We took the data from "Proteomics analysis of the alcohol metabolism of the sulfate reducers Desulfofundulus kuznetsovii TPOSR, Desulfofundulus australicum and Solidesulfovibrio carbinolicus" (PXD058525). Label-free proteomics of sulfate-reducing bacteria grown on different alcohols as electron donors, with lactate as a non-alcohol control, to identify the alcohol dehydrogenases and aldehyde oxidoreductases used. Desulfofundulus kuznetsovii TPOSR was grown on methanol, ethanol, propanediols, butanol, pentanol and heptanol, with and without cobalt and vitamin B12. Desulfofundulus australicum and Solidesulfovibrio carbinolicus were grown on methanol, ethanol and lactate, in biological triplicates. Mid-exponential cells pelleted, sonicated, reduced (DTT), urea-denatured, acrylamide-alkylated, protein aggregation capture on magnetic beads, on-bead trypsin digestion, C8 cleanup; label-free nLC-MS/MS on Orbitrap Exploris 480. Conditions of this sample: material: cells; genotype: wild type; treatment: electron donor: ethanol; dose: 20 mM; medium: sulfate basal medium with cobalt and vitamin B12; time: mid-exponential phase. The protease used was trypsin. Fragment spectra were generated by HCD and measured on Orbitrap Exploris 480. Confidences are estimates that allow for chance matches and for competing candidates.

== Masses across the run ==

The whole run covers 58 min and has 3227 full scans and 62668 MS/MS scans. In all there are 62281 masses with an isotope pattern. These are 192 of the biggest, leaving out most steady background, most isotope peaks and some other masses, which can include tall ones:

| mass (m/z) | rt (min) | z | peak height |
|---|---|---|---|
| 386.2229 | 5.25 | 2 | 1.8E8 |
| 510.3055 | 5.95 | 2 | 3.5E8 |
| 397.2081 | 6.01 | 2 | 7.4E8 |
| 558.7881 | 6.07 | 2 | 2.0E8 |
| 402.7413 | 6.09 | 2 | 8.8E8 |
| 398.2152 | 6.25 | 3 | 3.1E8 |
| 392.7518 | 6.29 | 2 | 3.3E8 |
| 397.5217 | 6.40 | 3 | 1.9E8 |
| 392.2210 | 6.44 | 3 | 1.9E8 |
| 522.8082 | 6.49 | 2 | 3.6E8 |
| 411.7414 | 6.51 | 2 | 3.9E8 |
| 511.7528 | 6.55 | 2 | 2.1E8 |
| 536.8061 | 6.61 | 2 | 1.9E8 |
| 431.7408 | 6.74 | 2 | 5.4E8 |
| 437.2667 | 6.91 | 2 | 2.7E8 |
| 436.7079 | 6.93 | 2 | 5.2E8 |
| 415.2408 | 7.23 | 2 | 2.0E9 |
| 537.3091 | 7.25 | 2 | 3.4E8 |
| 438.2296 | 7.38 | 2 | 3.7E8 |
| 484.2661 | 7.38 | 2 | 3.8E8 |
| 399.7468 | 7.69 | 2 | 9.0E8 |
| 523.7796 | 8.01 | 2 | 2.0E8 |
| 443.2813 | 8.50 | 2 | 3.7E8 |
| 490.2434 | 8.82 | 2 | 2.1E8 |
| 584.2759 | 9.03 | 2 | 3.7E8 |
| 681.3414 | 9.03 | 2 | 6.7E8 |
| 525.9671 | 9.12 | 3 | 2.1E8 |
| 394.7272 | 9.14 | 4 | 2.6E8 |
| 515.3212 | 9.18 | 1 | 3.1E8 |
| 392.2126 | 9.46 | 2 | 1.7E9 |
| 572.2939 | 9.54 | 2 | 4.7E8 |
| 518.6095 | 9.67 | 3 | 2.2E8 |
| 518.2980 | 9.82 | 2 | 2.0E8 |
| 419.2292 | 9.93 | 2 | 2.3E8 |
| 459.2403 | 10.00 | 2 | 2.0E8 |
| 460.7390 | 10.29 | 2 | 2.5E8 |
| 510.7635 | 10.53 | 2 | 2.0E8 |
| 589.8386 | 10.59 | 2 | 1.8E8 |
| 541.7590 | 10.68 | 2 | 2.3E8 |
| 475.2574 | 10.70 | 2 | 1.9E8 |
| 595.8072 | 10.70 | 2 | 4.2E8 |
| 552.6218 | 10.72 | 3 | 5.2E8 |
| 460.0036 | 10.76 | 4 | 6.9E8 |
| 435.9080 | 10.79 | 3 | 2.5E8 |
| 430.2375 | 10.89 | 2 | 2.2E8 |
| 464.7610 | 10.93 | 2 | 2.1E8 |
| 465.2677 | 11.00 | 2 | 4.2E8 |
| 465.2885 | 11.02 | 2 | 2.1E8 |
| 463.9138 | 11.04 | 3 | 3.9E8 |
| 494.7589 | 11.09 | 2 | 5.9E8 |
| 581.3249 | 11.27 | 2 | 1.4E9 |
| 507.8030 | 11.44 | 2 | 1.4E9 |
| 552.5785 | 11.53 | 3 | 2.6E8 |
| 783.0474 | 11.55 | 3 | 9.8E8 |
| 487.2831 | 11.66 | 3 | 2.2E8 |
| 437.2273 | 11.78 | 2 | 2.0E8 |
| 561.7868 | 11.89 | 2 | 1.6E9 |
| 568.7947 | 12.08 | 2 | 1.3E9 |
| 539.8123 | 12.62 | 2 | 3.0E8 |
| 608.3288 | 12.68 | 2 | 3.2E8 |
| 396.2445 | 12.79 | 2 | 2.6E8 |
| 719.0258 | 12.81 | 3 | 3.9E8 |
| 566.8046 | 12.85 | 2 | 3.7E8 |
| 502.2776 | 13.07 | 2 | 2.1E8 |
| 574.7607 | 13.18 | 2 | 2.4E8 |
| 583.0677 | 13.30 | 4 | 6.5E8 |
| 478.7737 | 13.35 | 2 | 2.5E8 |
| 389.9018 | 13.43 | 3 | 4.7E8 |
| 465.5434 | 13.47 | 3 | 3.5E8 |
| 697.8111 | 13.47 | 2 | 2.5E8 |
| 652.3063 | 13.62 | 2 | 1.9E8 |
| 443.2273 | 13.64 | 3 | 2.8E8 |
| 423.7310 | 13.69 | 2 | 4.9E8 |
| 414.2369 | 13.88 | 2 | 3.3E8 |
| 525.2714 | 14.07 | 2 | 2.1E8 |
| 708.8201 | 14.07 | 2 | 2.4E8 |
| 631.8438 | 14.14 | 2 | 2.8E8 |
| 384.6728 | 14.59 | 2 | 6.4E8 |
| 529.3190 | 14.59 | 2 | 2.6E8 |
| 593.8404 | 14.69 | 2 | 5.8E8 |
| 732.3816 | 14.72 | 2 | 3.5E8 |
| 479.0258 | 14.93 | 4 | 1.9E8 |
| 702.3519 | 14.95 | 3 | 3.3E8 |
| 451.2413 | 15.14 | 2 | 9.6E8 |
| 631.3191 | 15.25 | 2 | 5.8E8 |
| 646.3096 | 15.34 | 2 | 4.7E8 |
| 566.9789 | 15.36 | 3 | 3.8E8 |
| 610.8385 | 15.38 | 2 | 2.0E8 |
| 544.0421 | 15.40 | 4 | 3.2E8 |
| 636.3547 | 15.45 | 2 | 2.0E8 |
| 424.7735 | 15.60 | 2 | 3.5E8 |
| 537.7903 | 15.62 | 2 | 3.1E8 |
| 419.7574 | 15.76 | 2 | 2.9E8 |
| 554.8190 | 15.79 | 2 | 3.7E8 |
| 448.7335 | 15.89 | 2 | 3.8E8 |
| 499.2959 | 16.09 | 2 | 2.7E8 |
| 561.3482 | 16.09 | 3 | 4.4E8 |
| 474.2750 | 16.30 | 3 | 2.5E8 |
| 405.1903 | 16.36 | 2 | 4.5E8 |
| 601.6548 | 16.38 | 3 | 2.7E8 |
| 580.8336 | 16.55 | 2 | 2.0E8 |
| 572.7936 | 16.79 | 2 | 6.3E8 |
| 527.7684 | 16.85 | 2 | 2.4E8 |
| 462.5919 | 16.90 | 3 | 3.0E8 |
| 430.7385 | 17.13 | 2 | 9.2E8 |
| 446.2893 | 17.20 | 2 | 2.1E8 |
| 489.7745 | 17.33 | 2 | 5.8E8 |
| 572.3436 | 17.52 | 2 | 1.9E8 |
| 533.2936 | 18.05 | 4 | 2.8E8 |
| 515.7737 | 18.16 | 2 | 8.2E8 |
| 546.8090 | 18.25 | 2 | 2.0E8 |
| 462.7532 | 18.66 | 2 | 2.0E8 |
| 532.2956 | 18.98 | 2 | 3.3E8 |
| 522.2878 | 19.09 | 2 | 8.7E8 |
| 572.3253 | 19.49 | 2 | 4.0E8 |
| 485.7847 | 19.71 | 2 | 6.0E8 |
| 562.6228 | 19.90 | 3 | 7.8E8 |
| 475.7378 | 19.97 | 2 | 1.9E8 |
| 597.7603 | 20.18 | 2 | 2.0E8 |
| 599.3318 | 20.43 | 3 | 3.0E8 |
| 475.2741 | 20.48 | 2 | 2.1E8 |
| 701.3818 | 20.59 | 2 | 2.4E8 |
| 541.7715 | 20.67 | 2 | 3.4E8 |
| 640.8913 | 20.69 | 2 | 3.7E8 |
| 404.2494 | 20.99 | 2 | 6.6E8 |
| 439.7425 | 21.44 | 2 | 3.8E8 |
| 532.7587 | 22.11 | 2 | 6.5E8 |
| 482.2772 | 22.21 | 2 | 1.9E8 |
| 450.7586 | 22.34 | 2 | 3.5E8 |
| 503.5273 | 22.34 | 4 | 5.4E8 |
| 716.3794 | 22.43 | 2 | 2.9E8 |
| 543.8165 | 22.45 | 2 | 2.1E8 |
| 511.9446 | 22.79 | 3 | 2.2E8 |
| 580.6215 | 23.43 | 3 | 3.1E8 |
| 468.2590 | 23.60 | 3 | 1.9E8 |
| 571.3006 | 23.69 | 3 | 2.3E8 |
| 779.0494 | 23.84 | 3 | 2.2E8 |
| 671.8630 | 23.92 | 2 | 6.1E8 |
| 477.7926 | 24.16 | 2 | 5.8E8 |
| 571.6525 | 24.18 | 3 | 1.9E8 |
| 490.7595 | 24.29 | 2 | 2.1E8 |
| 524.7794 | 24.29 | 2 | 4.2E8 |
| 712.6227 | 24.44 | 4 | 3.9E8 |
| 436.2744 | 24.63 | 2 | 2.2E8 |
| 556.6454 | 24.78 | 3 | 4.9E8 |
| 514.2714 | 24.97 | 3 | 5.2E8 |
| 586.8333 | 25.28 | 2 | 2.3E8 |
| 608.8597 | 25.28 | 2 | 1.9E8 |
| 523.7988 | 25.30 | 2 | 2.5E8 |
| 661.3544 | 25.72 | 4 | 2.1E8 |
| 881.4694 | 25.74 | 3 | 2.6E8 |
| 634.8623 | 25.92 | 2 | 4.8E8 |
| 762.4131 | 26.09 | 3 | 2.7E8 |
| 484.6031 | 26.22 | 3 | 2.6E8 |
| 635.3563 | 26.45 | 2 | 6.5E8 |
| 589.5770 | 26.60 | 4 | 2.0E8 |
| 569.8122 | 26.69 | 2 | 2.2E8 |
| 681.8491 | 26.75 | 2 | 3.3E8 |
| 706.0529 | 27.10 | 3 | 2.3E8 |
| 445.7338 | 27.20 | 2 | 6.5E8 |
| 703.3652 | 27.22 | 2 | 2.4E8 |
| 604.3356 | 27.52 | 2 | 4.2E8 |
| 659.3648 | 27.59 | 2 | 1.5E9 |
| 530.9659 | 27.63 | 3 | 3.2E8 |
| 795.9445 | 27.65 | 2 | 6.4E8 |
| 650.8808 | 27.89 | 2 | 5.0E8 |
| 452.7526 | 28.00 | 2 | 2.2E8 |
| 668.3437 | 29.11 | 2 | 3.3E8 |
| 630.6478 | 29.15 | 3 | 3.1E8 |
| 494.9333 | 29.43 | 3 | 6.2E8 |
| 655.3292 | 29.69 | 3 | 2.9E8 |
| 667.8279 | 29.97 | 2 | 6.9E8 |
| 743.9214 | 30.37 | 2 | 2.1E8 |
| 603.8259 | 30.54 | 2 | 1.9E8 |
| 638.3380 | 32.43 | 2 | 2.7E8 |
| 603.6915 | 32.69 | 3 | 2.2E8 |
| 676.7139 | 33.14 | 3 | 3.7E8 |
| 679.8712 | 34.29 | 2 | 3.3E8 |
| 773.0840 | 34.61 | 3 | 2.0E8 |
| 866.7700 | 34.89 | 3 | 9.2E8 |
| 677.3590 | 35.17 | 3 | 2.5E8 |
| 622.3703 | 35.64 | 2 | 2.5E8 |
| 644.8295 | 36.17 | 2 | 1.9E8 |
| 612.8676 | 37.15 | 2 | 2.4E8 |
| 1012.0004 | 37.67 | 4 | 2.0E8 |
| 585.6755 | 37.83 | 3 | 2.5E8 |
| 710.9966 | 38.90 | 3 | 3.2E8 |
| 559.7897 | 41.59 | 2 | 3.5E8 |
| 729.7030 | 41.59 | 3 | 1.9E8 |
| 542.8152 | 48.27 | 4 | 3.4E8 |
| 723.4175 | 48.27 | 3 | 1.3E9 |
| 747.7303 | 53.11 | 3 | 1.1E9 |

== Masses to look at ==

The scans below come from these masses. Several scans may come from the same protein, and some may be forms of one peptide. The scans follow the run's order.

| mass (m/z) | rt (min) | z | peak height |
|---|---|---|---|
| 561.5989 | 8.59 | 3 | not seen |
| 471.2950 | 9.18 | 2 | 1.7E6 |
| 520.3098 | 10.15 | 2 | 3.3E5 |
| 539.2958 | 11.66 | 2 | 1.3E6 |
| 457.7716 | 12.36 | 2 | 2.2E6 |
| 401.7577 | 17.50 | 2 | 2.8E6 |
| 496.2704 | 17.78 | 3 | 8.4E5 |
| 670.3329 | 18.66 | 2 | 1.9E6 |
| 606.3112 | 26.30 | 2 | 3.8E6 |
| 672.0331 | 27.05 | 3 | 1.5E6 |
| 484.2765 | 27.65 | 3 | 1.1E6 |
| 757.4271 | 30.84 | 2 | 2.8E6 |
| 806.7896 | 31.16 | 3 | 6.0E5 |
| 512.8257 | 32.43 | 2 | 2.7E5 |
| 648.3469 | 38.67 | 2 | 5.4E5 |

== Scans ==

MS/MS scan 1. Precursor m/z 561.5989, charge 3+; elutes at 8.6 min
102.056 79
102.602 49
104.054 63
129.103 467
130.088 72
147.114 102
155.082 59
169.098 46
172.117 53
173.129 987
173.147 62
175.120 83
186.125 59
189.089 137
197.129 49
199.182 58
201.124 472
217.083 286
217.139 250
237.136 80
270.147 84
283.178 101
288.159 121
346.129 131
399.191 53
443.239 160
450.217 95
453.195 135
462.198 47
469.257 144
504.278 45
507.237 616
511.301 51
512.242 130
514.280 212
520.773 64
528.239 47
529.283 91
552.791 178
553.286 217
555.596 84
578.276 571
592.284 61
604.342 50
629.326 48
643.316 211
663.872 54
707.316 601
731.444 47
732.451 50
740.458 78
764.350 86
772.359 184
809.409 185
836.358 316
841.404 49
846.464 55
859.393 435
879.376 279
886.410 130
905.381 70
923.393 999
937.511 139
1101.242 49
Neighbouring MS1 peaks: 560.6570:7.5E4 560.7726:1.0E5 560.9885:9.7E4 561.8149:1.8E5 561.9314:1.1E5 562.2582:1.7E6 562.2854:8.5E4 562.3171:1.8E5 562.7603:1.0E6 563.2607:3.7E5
Sequence: not identified
Part of the spectrum fits: SLSEEAGGAM[Oxidation]R/2 at m/z 562.26, with y1 175.120, b2 201.124, y5 507.237, y6 578.276, y7 707.316, y8 836.358, y9 923.393

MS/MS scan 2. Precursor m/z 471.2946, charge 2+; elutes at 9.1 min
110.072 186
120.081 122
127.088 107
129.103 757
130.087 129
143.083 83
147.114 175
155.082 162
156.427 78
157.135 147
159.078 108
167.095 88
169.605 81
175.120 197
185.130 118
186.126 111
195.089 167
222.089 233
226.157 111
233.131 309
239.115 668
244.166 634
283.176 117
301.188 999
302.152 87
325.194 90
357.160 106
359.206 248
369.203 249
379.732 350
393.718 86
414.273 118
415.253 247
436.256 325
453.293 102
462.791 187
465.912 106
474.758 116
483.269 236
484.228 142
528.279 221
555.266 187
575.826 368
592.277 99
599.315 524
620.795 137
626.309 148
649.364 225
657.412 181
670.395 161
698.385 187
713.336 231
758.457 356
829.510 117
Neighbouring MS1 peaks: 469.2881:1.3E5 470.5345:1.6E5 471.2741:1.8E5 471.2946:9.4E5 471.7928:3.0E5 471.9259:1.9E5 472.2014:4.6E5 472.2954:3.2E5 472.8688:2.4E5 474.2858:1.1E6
Sequence: unassigned
Part of the spectrum fits: RLEEAVSAADGHR/3 at m/z 470.91, with y1 175.120, y4 484.228, b4 528.279, y5 555.266, b5 599.315, b6 698.385, y7 713.336

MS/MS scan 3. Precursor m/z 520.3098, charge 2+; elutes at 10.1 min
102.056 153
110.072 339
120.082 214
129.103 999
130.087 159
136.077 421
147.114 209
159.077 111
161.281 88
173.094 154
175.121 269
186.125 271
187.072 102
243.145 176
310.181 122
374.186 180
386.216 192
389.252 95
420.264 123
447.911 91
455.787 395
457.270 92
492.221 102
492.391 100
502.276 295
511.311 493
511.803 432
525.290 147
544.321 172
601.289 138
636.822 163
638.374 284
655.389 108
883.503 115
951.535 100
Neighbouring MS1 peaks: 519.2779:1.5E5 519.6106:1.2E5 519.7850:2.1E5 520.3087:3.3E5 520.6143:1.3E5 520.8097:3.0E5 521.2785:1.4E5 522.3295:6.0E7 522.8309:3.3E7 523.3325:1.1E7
Sequence: no reliable match

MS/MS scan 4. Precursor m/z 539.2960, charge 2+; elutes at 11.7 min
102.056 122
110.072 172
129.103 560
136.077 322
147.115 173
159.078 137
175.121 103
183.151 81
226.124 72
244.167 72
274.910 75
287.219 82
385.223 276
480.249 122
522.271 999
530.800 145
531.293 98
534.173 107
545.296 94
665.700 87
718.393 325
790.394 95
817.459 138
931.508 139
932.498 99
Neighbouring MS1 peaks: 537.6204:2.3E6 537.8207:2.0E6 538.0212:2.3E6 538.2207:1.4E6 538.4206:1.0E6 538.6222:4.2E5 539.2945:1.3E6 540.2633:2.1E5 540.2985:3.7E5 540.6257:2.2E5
Sequence: no confident match

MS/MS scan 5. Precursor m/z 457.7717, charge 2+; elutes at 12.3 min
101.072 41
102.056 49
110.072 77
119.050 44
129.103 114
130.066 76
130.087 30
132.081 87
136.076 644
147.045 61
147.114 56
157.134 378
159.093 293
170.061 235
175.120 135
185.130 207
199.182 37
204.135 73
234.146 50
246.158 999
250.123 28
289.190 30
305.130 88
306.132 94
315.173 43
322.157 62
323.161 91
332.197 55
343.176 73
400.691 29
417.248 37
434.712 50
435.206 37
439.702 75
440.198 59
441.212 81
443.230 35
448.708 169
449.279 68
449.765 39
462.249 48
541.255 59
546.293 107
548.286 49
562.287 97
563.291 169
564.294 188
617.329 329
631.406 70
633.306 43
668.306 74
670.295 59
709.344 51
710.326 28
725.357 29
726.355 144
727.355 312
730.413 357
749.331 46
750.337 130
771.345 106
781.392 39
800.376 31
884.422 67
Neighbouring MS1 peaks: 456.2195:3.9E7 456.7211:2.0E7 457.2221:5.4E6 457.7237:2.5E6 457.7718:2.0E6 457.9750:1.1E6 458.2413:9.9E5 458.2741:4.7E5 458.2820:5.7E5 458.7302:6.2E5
Sequence: ALLAEQAAK
Conf.: high, 99%
From: Histidine kinase (C3Y92_01660, A0A4P6HGZ4, Solidesulfovibrio carbinolicus)
Annotation:
101.072 41 Q immonium
102.056 49 E immonium
110.072 77 ?
119.050 44 ?
129.103 114 y1-H2O
130.066 76 ?
130.087 30 y1-NH3
132.081 87 ?
136.076 644 ?
147.045 61 ?
147.114 56 y1
157.134 378 a2
159.093 293 ?
170.061 235 ?
175.120 135 ?
185.130 207 b2
199.182 37 ?
204.135 73 ?
234.146 50 ?
246.158 999 ?
250.123 28 ?
289.190 30 y3
305.130 88 ?
306.132 94 ?
315.173 43 ?
322.157 62 ?
323.161 91 ?
332.197 55 ?
343.176 73 ?
400.691 29 ?
417.248 37 y4
434.712 50 ?
435.206 37 ?
439.702 75 ?
440.198 59 ?
441.212 81 ?
443.230 35 ?
448.708 169 ?
449.279 68 ?
449.765 39 ?
462.249 48 ?
541.255 59 ?
546.293 107 y5
548.286 49 ?
562.287 97 ?
563.291 169 ?
564.294 188 ?
617.329 329 y6
631.406 70 ?
633.306 43 ?
668.306 74 ?
670.295 59 ?
709.344 51 ?
710.326 28 ?
725.357 29 ?
726.355 144 ?
727.355 312 ?
730.413 357 y7
749.331 46 ?
750.337 130 ?
771.345 106 ?
781.392 39 ?
800.376 31 ?
884.422 67 ?

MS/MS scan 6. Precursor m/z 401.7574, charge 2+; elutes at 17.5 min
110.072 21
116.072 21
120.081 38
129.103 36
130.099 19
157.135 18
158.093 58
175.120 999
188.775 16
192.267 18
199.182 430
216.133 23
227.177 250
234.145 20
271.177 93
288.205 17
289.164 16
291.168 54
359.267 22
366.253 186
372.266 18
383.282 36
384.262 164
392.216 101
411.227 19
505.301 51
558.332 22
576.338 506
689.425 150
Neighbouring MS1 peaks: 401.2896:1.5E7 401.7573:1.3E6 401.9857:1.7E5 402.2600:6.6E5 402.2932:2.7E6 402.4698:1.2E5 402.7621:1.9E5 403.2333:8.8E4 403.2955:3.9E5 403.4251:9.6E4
Sequence: LLALTGSK
Conf.: high, 99%
From: 2-alkenal reductase (C3Y92_06095, A0A4P6HJ17, Solidesulfovibrio carbinolicus)
Annotation:
110.072 21 ?
116.072 21 ?
120.081 38 ?
129.103 36 y1-H2O
130.099 19 ?
157.135 18 ?
158.093 58 ?
175.120 999 ?
188.775 16 ?
192.267 18 ?
199.182 430 a2
216.133 23 y2-H2O
227.177 250 b2
234.145 20 y2
271.177 93 ?
288.205 17 ?
289.164 16 ?
291.168 54 y3
359.267 22 ?
366.253 186 ?
372.266 18 ?
383.282 36 ?
384.262 164 ?
392.216 101 y4
411.227 19 ?
505.301 51 y5
558.332 22 y6-H2O
576.338 506 y6
689.425 150 y7

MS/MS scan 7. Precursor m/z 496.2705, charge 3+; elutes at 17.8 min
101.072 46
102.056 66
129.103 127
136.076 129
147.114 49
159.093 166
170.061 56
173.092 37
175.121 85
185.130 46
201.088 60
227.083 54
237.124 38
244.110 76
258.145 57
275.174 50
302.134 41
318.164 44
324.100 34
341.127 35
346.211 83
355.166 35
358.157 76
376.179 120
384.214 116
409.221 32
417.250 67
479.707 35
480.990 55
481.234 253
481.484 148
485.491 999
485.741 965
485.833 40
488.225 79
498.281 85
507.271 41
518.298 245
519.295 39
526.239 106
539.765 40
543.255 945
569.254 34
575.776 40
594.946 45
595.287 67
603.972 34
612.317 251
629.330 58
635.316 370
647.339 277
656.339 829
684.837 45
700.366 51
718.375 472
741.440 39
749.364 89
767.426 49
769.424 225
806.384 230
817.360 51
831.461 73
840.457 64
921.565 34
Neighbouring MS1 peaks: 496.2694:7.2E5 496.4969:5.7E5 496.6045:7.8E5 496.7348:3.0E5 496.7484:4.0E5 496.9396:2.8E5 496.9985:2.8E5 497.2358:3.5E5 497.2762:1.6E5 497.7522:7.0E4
Sequence: RAEADILAETAAQK
Conf.: high, 99%
From: Shikimate kinase (aroK, A0A4P6HPK8, Solidesulfovibrio carbinolicus)
Annotation:
101.072 46 Q immonium
102.056 66 E immonium
129.103 127 y1-H2O
136.076 129 ?
147.114 49 y1
159.093 166 ?
170.061 56 ?
173.092 37 ?
175.121 85 ?
185.130 46 ?
201.088 60 ?
227.083 54 ?
237.124 38 ?
244.110 76 ?
258.145 57 y2-NH3
275.174 50 y2
302.134 41 int AET
318.164 44 ?
324.100 34 ?
341.127 35 ?
346.211 83 y3
355.166 35 ?
358.157 76 ?
376.179 120 ?
384.214 116 ?
409.221 32 ?
417.250 67 y4
479.707 35 ?
480.990 55 ?
481.234 253 ?
481.484 148 ?
485.491 999 ?
485.741 965 ?
485.833 40 ?
488.225 79 ?
498.281 85 ?
507.271 41 ?
518.298 245 y5
519.295 39 ?
526.239 106 ?
539.765 40 ?
543.255 945 b5
569.254 34 ?
575.776 40 ?
594.946 45 ?
595.287 67 ?
603.972 34 ?
612.317 251 ?
629.330 58 y6-H2O
635.316 370 ?
647.339 277 y6
656.339 829 b6
684.837 45 ?
700.366 51 y7-H2O
718.375 472 y7
741.440 39 ?
749.364 89 ?
767.426 49 ?
769.424 225 b7
806.384 230 ?
817.360 51 ?
831.461 73 y8
840.457 64 b8
921.565 34 ?

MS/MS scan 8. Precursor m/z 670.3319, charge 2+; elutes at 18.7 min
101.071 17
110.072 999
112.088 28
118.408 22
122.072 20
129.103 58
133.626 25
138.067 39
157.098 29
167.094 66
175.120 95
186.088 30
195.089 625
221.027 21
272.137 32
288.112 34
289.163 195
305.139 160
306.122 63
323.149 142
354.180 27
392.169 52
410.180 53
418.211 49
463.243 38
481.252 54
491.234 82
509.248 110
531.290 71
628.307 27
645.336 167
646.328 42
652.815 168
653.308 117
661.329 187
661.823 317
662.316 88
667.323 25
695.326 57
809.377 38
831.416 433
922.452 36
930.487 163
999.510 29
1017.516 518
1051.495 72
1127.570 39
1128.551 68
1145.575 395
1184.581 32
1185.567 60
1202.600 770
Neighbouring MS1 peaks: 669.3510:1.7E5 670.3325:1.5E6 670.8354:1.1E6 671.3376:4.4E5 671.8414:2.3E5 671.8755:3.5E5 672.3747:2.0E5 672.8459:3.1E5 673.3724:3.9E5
Sequence: HGQSVWNLENR
Conf.: high, 99%
From: 2,3-bisphosphoglycerate-dependent phosphoglycerate mutase (gpmA, A0A4P6HK90, Solidesulfovibrio carbinolicus)
Annotation:
101.071 17 Q immonium
110.072 999 H immonium
112.088 28 R-NH3 immonium
118.408 22 ?
122.072 20 ?
129.103 58 ?
133.626 25 ?
138.067 39 ?
157.098 29 ?
167.094 66 a2
175.120 95 y1
186.088 30 int GQ
195.089 625 b2
221.027 21 ?
272.137 32 y2-NH3
288.112 34 ?
289.163 195 y2
305.139 160 b3-H2O
306.122 63 b3-NH3
323.149 142 b3
354.180 27 ?
392.169 52 b4-H2O
410.180 53 b4
418.211 49 y3
463.243 38 ?
481.252 54 a5
491.234 82 b5-H2O
509.248 110 b5
531.290 71 y4
628.307 27 y5-NH3
645.336 167 y5
646.328 42 ?
652.815 168 ?
653.308 117 ?
661.329 187 prec-H2O++
661.823 317 prec-NH3++
662.316 88 ?
667.323 25 ?
695.326 57 b6
809.377 38 b7
831.416 433 y6
922.452 36 b8
930.487 163 y7
999.510 29 y8-H2O
1017.516 518 y8
1051.495 72 b9
1127.570 39 y9-H2O
1128.551 68 y9-NH3
1145.575 395 y9
1184.581 32 y10-H2O
1185.567 60 y10-NH3
1202.600 770 y10

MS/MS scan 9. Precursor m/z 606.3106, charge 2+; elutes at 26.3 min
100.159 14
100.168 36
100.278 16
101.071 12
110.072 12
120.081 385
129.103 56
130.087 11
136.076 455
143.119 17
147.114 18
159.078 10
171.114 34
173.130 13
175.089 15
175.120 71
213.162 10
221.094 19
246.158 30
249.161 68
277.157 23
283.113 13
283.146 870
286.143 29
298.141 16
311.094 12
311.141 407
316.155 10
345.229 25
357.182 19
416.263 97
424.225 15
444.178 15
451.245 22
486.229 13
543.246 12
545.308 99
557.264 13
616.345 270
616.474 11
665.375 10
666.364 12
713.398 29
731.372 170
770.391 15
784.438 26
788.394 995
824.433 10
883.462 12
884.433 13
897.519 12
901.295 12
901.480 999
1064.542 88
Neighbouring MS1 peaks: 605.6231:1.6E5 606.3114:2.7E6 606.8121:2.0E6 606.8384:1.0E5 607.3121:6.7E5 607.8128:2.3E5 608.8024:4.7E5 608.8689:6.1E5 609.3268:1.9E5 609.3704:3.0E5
Sequence: FYLGDAEAVAR
Conf.: high, 99%
From: 2,3-bisphosphoglycerate-dependent phosphoglycerate mutase (gpmA, A0A4P6HK90, Solidesulfovibrio carbinolicus)
Annotation:
100.159 14 ?
100.168 36 ?
100.278 16 ?
101.071 12 ?
110.072 12 ?
120.081 385 F immonium
129.103 56 ?
130.087 11 ?
136.076 455 Y immonium
143.119 17 int LG-CO
147.114 18 ?
159.078 10 ?
171.114 34 int LG
173.130 13 ?
175.089 15 ?
175.120 71 y1
213.162 10 ?
221.094 19 ?
246.158 30 y2
249.161 68 int YL-CO
277.157 23 int YL
283.113 13 ?
283.146 870 a2
286.143 29 int LGD
298.141 16 ?
311.094 12 ?
311.141 407 b2
316.155 10 ?
345.229 25 y3
357.182 19 y7-H2O++
416.263 97 y4
424.225 15 b3
444.178 15 ?
451.245 22 y9++
486.229 13 ?
543.246 12 ?
545.308 99 y5
557.264 13 ?
616.345 270 y6
616.474 11 ?
665.375 10 ?
666.364 12 ?
713.398 29 ?
731.372 170 y7
770.391 15 y8-H2O
784.438 26 ?
788.394 995 y8
824.433 10 ?
883.462 12 y9-H2O
884.433 13 ?
897.519 12 ?
901.295 12 ?
901.480 999 y9
1064.542 88 y10

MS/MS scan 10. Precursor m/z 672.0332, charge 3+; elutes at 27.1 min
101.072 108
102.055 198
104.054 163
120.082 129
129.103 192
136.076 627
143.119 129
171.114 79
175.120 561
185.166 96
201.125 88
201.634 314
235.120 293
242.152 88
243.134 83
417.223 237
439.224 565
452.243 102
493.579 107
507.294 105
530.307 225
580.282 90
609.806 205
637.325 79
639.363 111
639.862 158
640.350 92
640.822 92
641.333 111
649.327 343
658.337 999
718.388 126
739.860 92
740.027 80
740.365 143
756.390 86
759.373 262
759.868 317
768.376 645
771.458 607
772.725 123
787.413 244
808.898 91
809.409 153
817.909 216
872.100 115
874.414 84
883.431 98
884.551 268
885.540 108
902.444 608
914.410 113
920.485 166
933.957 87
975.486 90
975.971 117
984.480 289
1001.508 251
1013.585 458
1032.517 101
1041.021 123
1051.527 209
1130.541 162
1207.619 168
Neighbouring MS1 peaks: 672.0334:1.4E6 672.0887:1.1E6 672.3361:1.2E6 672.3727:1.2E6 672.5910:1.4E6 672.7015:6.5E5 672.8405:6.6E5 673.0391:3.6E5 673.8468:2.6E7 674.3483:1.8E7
Sequence: YIRPALGIEVDEQLNQR
Conf.: high, 99%
From: 2-alkenal reductase (C3Y92_06095, A0A4P6HJ17, Solidesulfovibrio carbinolicus)
Annotation:
101.072 108 Q immonium
102.055 198 E immonium
104.054 163 ?
120.082 129 ?
129.103 192 ?
136.076 627 Y immonium
143.119 129 ?
171.114 79 ?
175.120 561 y1
185.166 96 ?
201.125 88 ?
201.634 314 ?
235.120 293 ?
242.152 88 ?
243.134 83 ?
417.223 237 y3
439.224 565 ?
452.243 102 ?
493.579 107 ?
507.294 105 b9++
530.307 225 b4
580.282 90 ?
609.806 205 ?
637.325 79 ?
639.363 111 ?
639.862 158 ?
640.350 92 ?
640.822 92 ?
641.333 111 y5-NH3
649.327 343 ?
658.337 999 ?
718.388 126 ?
739.860 92 ?
740.027 80 ?
740.365 143 ?
756.390 86 ?
759.373 262 ?
759.868 317 ?
768.376 645 ?
771.458 607 b7
772.725 123 ?
787.413 244 y6
808.898 91 ?
809.409 153 ?
817.909 216 ?
872.100 115 ?
874.414 84 ?
883.431 98 ?
884.551 268 b8
885.540 108 ?
902.444 608 y7
914.410 113 ?
920.485 166 b16++
933.957 87 ?
975.486 90 ?
975.971 117 ?
984.480 289 y8-NH3
1001.508 251 y8
1013.585 458 b9
1032.517 101 ?
1041.021 123 ?
1051.527 209 ?
1130.541 162 y9
1207.619 168 ?
Probably mixed in: AGLEPHITTMVGYPWETREDARR/4 at m/z 672.09, with b3 242.152, b7 718.388, b10 1051.527, b12 1207.619

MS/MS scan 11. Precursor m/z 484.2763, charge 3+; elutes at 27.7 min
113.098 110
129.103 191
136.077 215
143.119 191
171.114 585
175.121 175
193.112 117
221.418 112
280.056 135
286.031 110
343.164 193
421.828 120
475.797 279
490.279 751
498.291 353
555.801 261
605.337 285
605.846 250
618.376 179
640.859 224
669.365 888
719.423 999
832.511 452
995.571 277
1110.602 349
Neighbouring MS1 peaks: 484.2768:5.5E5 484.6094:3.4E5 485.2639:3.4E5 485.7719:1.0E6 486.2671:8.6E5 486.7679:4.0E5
Sequence: LGAVDYITKPFAR
Conf.: high, 99%
From: Histidine kinase (C3Y92_01660, A0A4P6HGZ4, Solidesulfovibrio carbinolicus)
Annotation:
113.098 110 ?
129.103 191 ?
136.077 215 Y immonium
143.119 191 a2
171.114 585 b2
175.121 175 y1
193.112 117 ?
221.418 112 ?
280.056 135 ?
286.031 110 ?
343.164 193 int GAVD
421.828 120 ?
475.797 279 ?
490.279 751 y4
498.291 353 y8++
555.801 261 y9++
605.337 285 y10++
605.846 250 ?
618.376 179 y5
640.859 224 y11++
669.365 888 y12++
719.423 999 y6
832.511 452 y7
995.571 277 y8
1110.602 349 y9

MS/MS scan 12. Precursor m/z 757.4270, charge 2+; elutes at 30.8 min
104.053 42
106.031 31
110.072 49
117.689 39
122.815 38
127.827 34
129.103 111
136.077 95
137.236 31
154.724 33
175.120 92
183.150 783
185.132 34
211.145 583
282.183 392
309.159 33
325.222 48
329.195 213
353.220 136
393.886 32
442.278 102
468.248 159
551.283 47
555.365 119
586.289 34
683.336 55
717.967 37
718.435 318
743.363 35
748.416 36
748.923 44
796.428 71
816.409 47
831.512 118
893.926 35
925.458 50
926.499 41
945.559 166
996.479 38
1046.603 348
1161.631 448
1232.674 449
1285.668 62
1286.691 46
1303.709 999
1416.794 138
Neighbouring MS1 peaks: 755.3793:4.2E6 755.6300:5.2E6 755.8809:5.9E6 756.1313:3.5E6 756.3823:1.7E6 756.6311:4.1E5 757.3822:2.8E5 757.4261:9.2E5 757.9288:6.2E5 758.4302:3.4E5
Sequence: PLAADTNIYLIGPR
Conf.: high, 99%
From: Shikimate kinase (aroK, A0A4P6HPK8, Solidesulfovibrio carbinolicus)
Annotation:
104.053 42 ?
106.031 31 ?
110.072 49 ?
117.689 39 ?
122.815 38 ?
127.827 34 ?
129.103 111 ?
136.077 95 Y immonium
137.236 31 ?
154.724 33 ?
175.120 92 y1
183.150 783 a2
185.132 34 int LA
211.145 583 b2
282.183 392 b3
309.159 33 ?
325.222 48 ?
329.195 213 y3
353.220 136 b4
393.886 32 ?
442.278 102 y4
468.248 159 b5
551.283 47 b6-H2O
555.365 119 y5
586.289 34 ?
683.336 55 b7
717.967 37 ?
718.435 318 y6
743.363 35 ?
748.416 36 prec-H2O++
748.923 44 prec-H2O++ M+1
796.428 71 b8
816.409 47 ?
831.512 118 y7
893.926 35 ?
925.458 50 ?
926.499 41 ?
945.559 166 y8
996.479 38 ?
1046.603 348 y9
1161.631 448 y10
1232.674 449 y11
1285.668 62 ?
1286.691 46 y12-NH3
1303.709 999 y12
1416.794 138 y13

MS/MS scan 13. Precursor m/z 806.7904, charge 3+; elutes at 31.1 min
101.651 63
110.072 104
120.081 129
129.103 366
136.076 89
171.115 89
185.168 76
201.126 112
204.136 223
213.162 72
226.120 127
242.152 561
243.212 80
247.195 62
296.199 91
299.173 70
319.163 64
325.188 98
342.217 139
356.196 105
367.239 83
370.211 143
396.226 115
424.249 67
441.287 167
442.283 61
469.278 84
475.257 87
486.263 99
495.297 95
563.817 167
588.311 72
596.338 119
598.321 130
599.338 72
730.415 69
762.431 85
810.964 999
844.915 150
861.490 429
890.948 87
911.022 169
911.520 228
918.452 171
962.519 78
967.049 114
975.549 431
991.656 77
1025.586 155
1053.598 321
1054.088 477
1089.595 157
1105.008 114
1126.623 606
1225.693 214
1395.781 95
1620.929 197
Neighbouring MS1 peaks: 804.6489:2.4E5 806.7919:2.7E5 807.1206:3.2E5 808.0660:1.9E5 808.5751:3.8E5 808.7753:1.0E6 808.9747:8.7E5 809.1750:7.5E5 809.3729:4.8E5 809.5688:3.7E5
Sequence: AGLAGVEVTPQGIVPGDRIIGVDGK
Conf.: high, 99%
From: 2-alkenal reductase (C3Y92_06095, A0A4P6HJ17, Solidesulfovibrio carbinolicus)
Annotation:
101.651 63 ?
110.072 104 ?
120.081 129 ?
129.103 366 y1-H2O
136.076 89 ?
171.115 89 int GL
185.168 76 int IV-CO
201.126 112 int VT
204.136 223 y2
213.162 72 int IV
226.120 127 int PQ
242.152 561 b3
243.212 80 ?
247.195 62 ?
296.199 91 ?
299.173 70 int QGI
319.163 64 y3
325.188 98 ?
342.217 139 y7-H2O++
356.196 105 ?
367.239 83 int GIVP
370.211 143 b5
396.226 115 int PQGI
424.249 67 ?
441.287 167 a6
442.283 61 ?
469.278 84 b6
475.257 87 y5
486.263 99 ?
495.297 95 int PQGIV
563.817 167 y11++
588.311 72 ?
596.338 119 ?
598.321 130 b7
599.338 72 ?
730.415 69 ?
762.431 85 y15++
810.964 999 y16++
844.915 150 ?
861.490 429 y17++
890.948 87 ?
911.022 169 y18++
911.520 228 y18++ M+1
918.452 171 ?
962.519 78 ?
967.049 114 ?
975.549 431 y19++
991.656 77 ?
1025.586 155 ?
1053.598 321 y21++
1054.088 477 ?
1089.595 157 ?
1105.008 114 ?
1126.623 606 y11
1225.693 214 y12
1395.781 95 y14
1620.929 197 y16

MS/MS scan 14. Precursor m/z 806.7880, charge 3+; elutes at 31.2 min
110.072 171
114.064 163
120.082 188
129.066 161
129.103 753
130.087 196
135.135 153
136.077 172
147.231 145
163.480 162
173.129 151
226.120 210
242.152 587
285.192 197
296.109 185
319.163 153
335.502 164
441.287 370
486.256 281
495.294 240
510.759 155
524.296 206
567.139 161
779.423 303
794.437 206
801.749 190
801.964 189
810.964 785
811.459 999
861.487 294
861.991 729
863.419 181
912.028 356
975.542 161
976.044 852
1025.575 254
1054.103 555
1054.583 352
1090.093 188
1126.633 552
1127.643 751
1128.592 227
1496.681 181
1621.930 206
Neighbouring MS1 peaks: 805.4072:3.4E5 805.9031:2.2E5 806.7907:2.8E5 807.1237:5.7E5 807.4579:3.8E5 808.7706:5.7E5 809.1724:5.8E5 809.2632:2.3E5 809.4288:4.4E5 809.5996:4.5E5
The same precursor as scan 13 and at about the same time. Shared peaks include that scan's b3, y3, y11, y16++, y17++ and y19++.
Sequence: AGLAGVEVTPQGIVPGDRIIGVDGK
Conf.: fairly high, 90%
From: 2-alkenal reductase (C3Y92_06095, A0A4P6HJ17, Solidesulfovibrio carbinolicus)
Annotation:
110.072 171 ?
114.064 163 ?
120.082 188 ?
129.066 161 b2
129.103 753 y1-H2O
130.087 196 y1-NH3
135.135 153 ?
136.077 172 ?
147.231 145 ?
163.480 162 ?
173.129 151 ?
226.120 210 ?
242.152 587 b3
285.192 197 ?
296.109 185 ?
319.163 153 y3
335.502 164 ?
441.287 370 ?
486.256 281 ?
495.294 240 int PQGIV
510.759 155 ?
524.296 206 ?
567.139 161 ?
779.423 303 ?
794.437 206 ?
801.749 190 ?
801.964 189 y16-H2O++
810.964 785 y16++
811.459 999 y16++ M+1
861.487 294 y17++
861.991 729 ?
863.419 181 ?
912.028 356 ?
975.542 161 y19++
976.044 852 ?
1025.575 254 ?
1054.103 555 ?
1054.583 352 ?
1090.093 188 ?
1126.633 552 y11
1127.643 751 y11 M+1
1128.592 227 ?
1496.681 181 ?
1621.930 206 ?

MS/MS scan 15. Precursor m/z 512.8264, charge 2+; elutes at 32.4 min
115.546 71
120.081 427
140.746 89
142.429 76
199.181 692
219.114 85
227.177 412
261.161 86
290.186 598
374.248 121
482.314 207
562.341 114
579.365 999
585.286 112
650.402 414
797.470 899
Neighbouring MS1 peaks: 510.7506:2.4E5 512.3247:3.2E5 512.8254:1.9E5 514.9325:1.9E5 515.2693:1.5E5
Sequence: LLFAPPLPR at M+1
Conf.: high, 99%
From: Phosphatase (C3Y92_00730, A0A4V0YQC7, Solidesulfovibrio carbinolicus)
Annotation:
115.546 71 ?
120.081 427 F immonium
140.746 89 ?
142.429 76 ?
199.181 692 a2
219.114 85 int FA
227.177 412 b2
261.161 86 int LF
290.186 598 y5++
374.248 121 b3
482.314 207 y4
562.341 114 y5-NH3
579.365 999 y5
585.286 112 ?
650.402 414 y6
797.470 899 y7

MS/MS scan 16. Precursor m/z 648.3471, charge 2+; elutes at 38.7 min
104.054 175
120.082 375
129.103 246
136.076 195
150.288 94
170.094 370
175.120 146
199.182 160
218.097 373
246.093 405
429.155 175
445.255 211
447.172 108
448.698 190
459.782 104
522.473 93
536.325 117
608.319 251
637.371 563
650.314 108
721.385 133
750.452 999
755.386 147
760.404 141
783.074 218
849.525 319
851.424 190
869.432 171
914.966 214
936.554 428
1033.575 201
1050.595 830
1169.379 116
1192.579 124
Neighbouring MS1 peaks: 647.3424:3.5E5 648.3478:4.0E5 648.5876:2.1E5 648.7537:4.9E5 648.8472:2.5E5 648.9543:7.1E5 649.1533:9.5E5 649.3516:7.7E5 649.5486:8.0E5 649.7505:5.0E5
Sequence: NMNSVLTTFLR
Conf.: high, 99%
From: Histidine kinase (C3Y92_01660, A0A4P6HGZ4, Solidesulfovibrio carbinolicus)
Annotation:
104.054 175 M immonium
120.082 375 F immonium
129.103 246 ?
136.076 195 ?
150.288 94 ?
170.094 370 ?
175.120 146 y1
199.182 160 ?
218.097 373 a2
246.093 405 b2
429.155 175 b4-H2O
445.255 211 ?
447.172 108 b4
448.698 190 ?
459.782 104 y8-H2O++
522.473 93 ?
536.325 117 y4
608.319 251 ?
637.371 563 y5
650.314 108 ?
721.385 133 ?
750.452 999 y6
755.386 147 ?
760.404 141 ?
783.074 218 ?
849.525 319 y7
851.424 190 ?
869.432 171 ?
914.966 214 ?
936.554 428 y8
1033.575 201 y9-NH3
1050.595 830 y9
1169.379 116 ?
1192.579 124 ?

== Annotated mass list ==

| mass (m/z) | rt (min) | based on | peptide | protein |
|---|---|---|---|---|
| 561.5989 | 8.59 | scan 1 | unknown | - |
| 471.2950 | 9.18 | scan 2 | unknown | - |
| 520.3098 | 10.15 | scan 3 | unknown | - |
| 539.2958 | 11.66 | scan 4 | unknown | - |
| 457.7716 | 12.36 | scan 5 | ALLAEQAAK | Histidine kinase (A0A4P6HGZ4) |
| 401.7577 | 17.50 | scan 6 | LLALTGSK | 2-alkenal reductase (A0A4P6HJ17) |
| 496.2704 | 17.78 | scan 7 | RAEADILAETAAQK | aroK |
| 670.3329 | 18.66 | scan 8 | HGQSVWNLENR | gpmA |
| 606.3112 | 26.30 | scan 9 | FYLGDAEAVAR | gpmA |
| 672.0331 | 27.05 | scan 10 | YIRPALGIEVDEQLNQR | 2-alkenal reductase (A0A4P6HJ17) |
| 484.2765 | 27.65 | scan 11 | LGAVDYITKPFAR | Histidine kinase (A0A4P6HGZ4) |
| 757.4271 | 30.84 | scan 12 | PLAADTNIYLIGPR | aroK |
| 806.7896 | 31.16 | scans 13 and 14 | AGLAGVEVTPQGIVPGDRIIGVDGK | 2-alkenal reductase (A0A4P6HJ17) |
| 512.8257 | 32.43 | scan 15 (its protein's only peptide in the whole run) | LLFAPPLPR at M+1 | Phosphatase (A0A4V0YQC7) (rests on one peptide) |
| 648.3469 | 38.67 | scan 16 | NMNSVLTTFLR | Histidine kinase (A0A4P6HGZ4) |

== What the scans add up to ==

- Scans 5, 11 and 16: 3 peptides of Histidine kinase (C3Y92_01660, A0A4P6HGZ4, Solidesulfovibrio carbinolicus). These scans cover residues 109-121, 140-148 and 237-247 of its 382 residues.
- Scans 6, 10, 13 and 14: 3 peptides of 2-alkenal reductase (C3Y92_06095, A0A4P6HJ17, Solidesulfovibrio carbinolicus). These scans cover residues 277-301 and 317-341 of its 383 residues.
- Scans 7 and 12: 2 peptides of Shikimate kinase (aroK, A0A4P6HPK8, Solidesulfovibrio carbinolicus). These scans cover residues 2-15 and 63-76 of its 174 residues.
- Scans 8 and 9: 2 peptides of 2,3-bisphosphoglycerate-dependent phosphoglycerate mutase (gpmA, A0A4P6HK90, Solidesulfovibrio carbinolicus). These scans cover residues 9-19 and 226-236 of its 249 residues.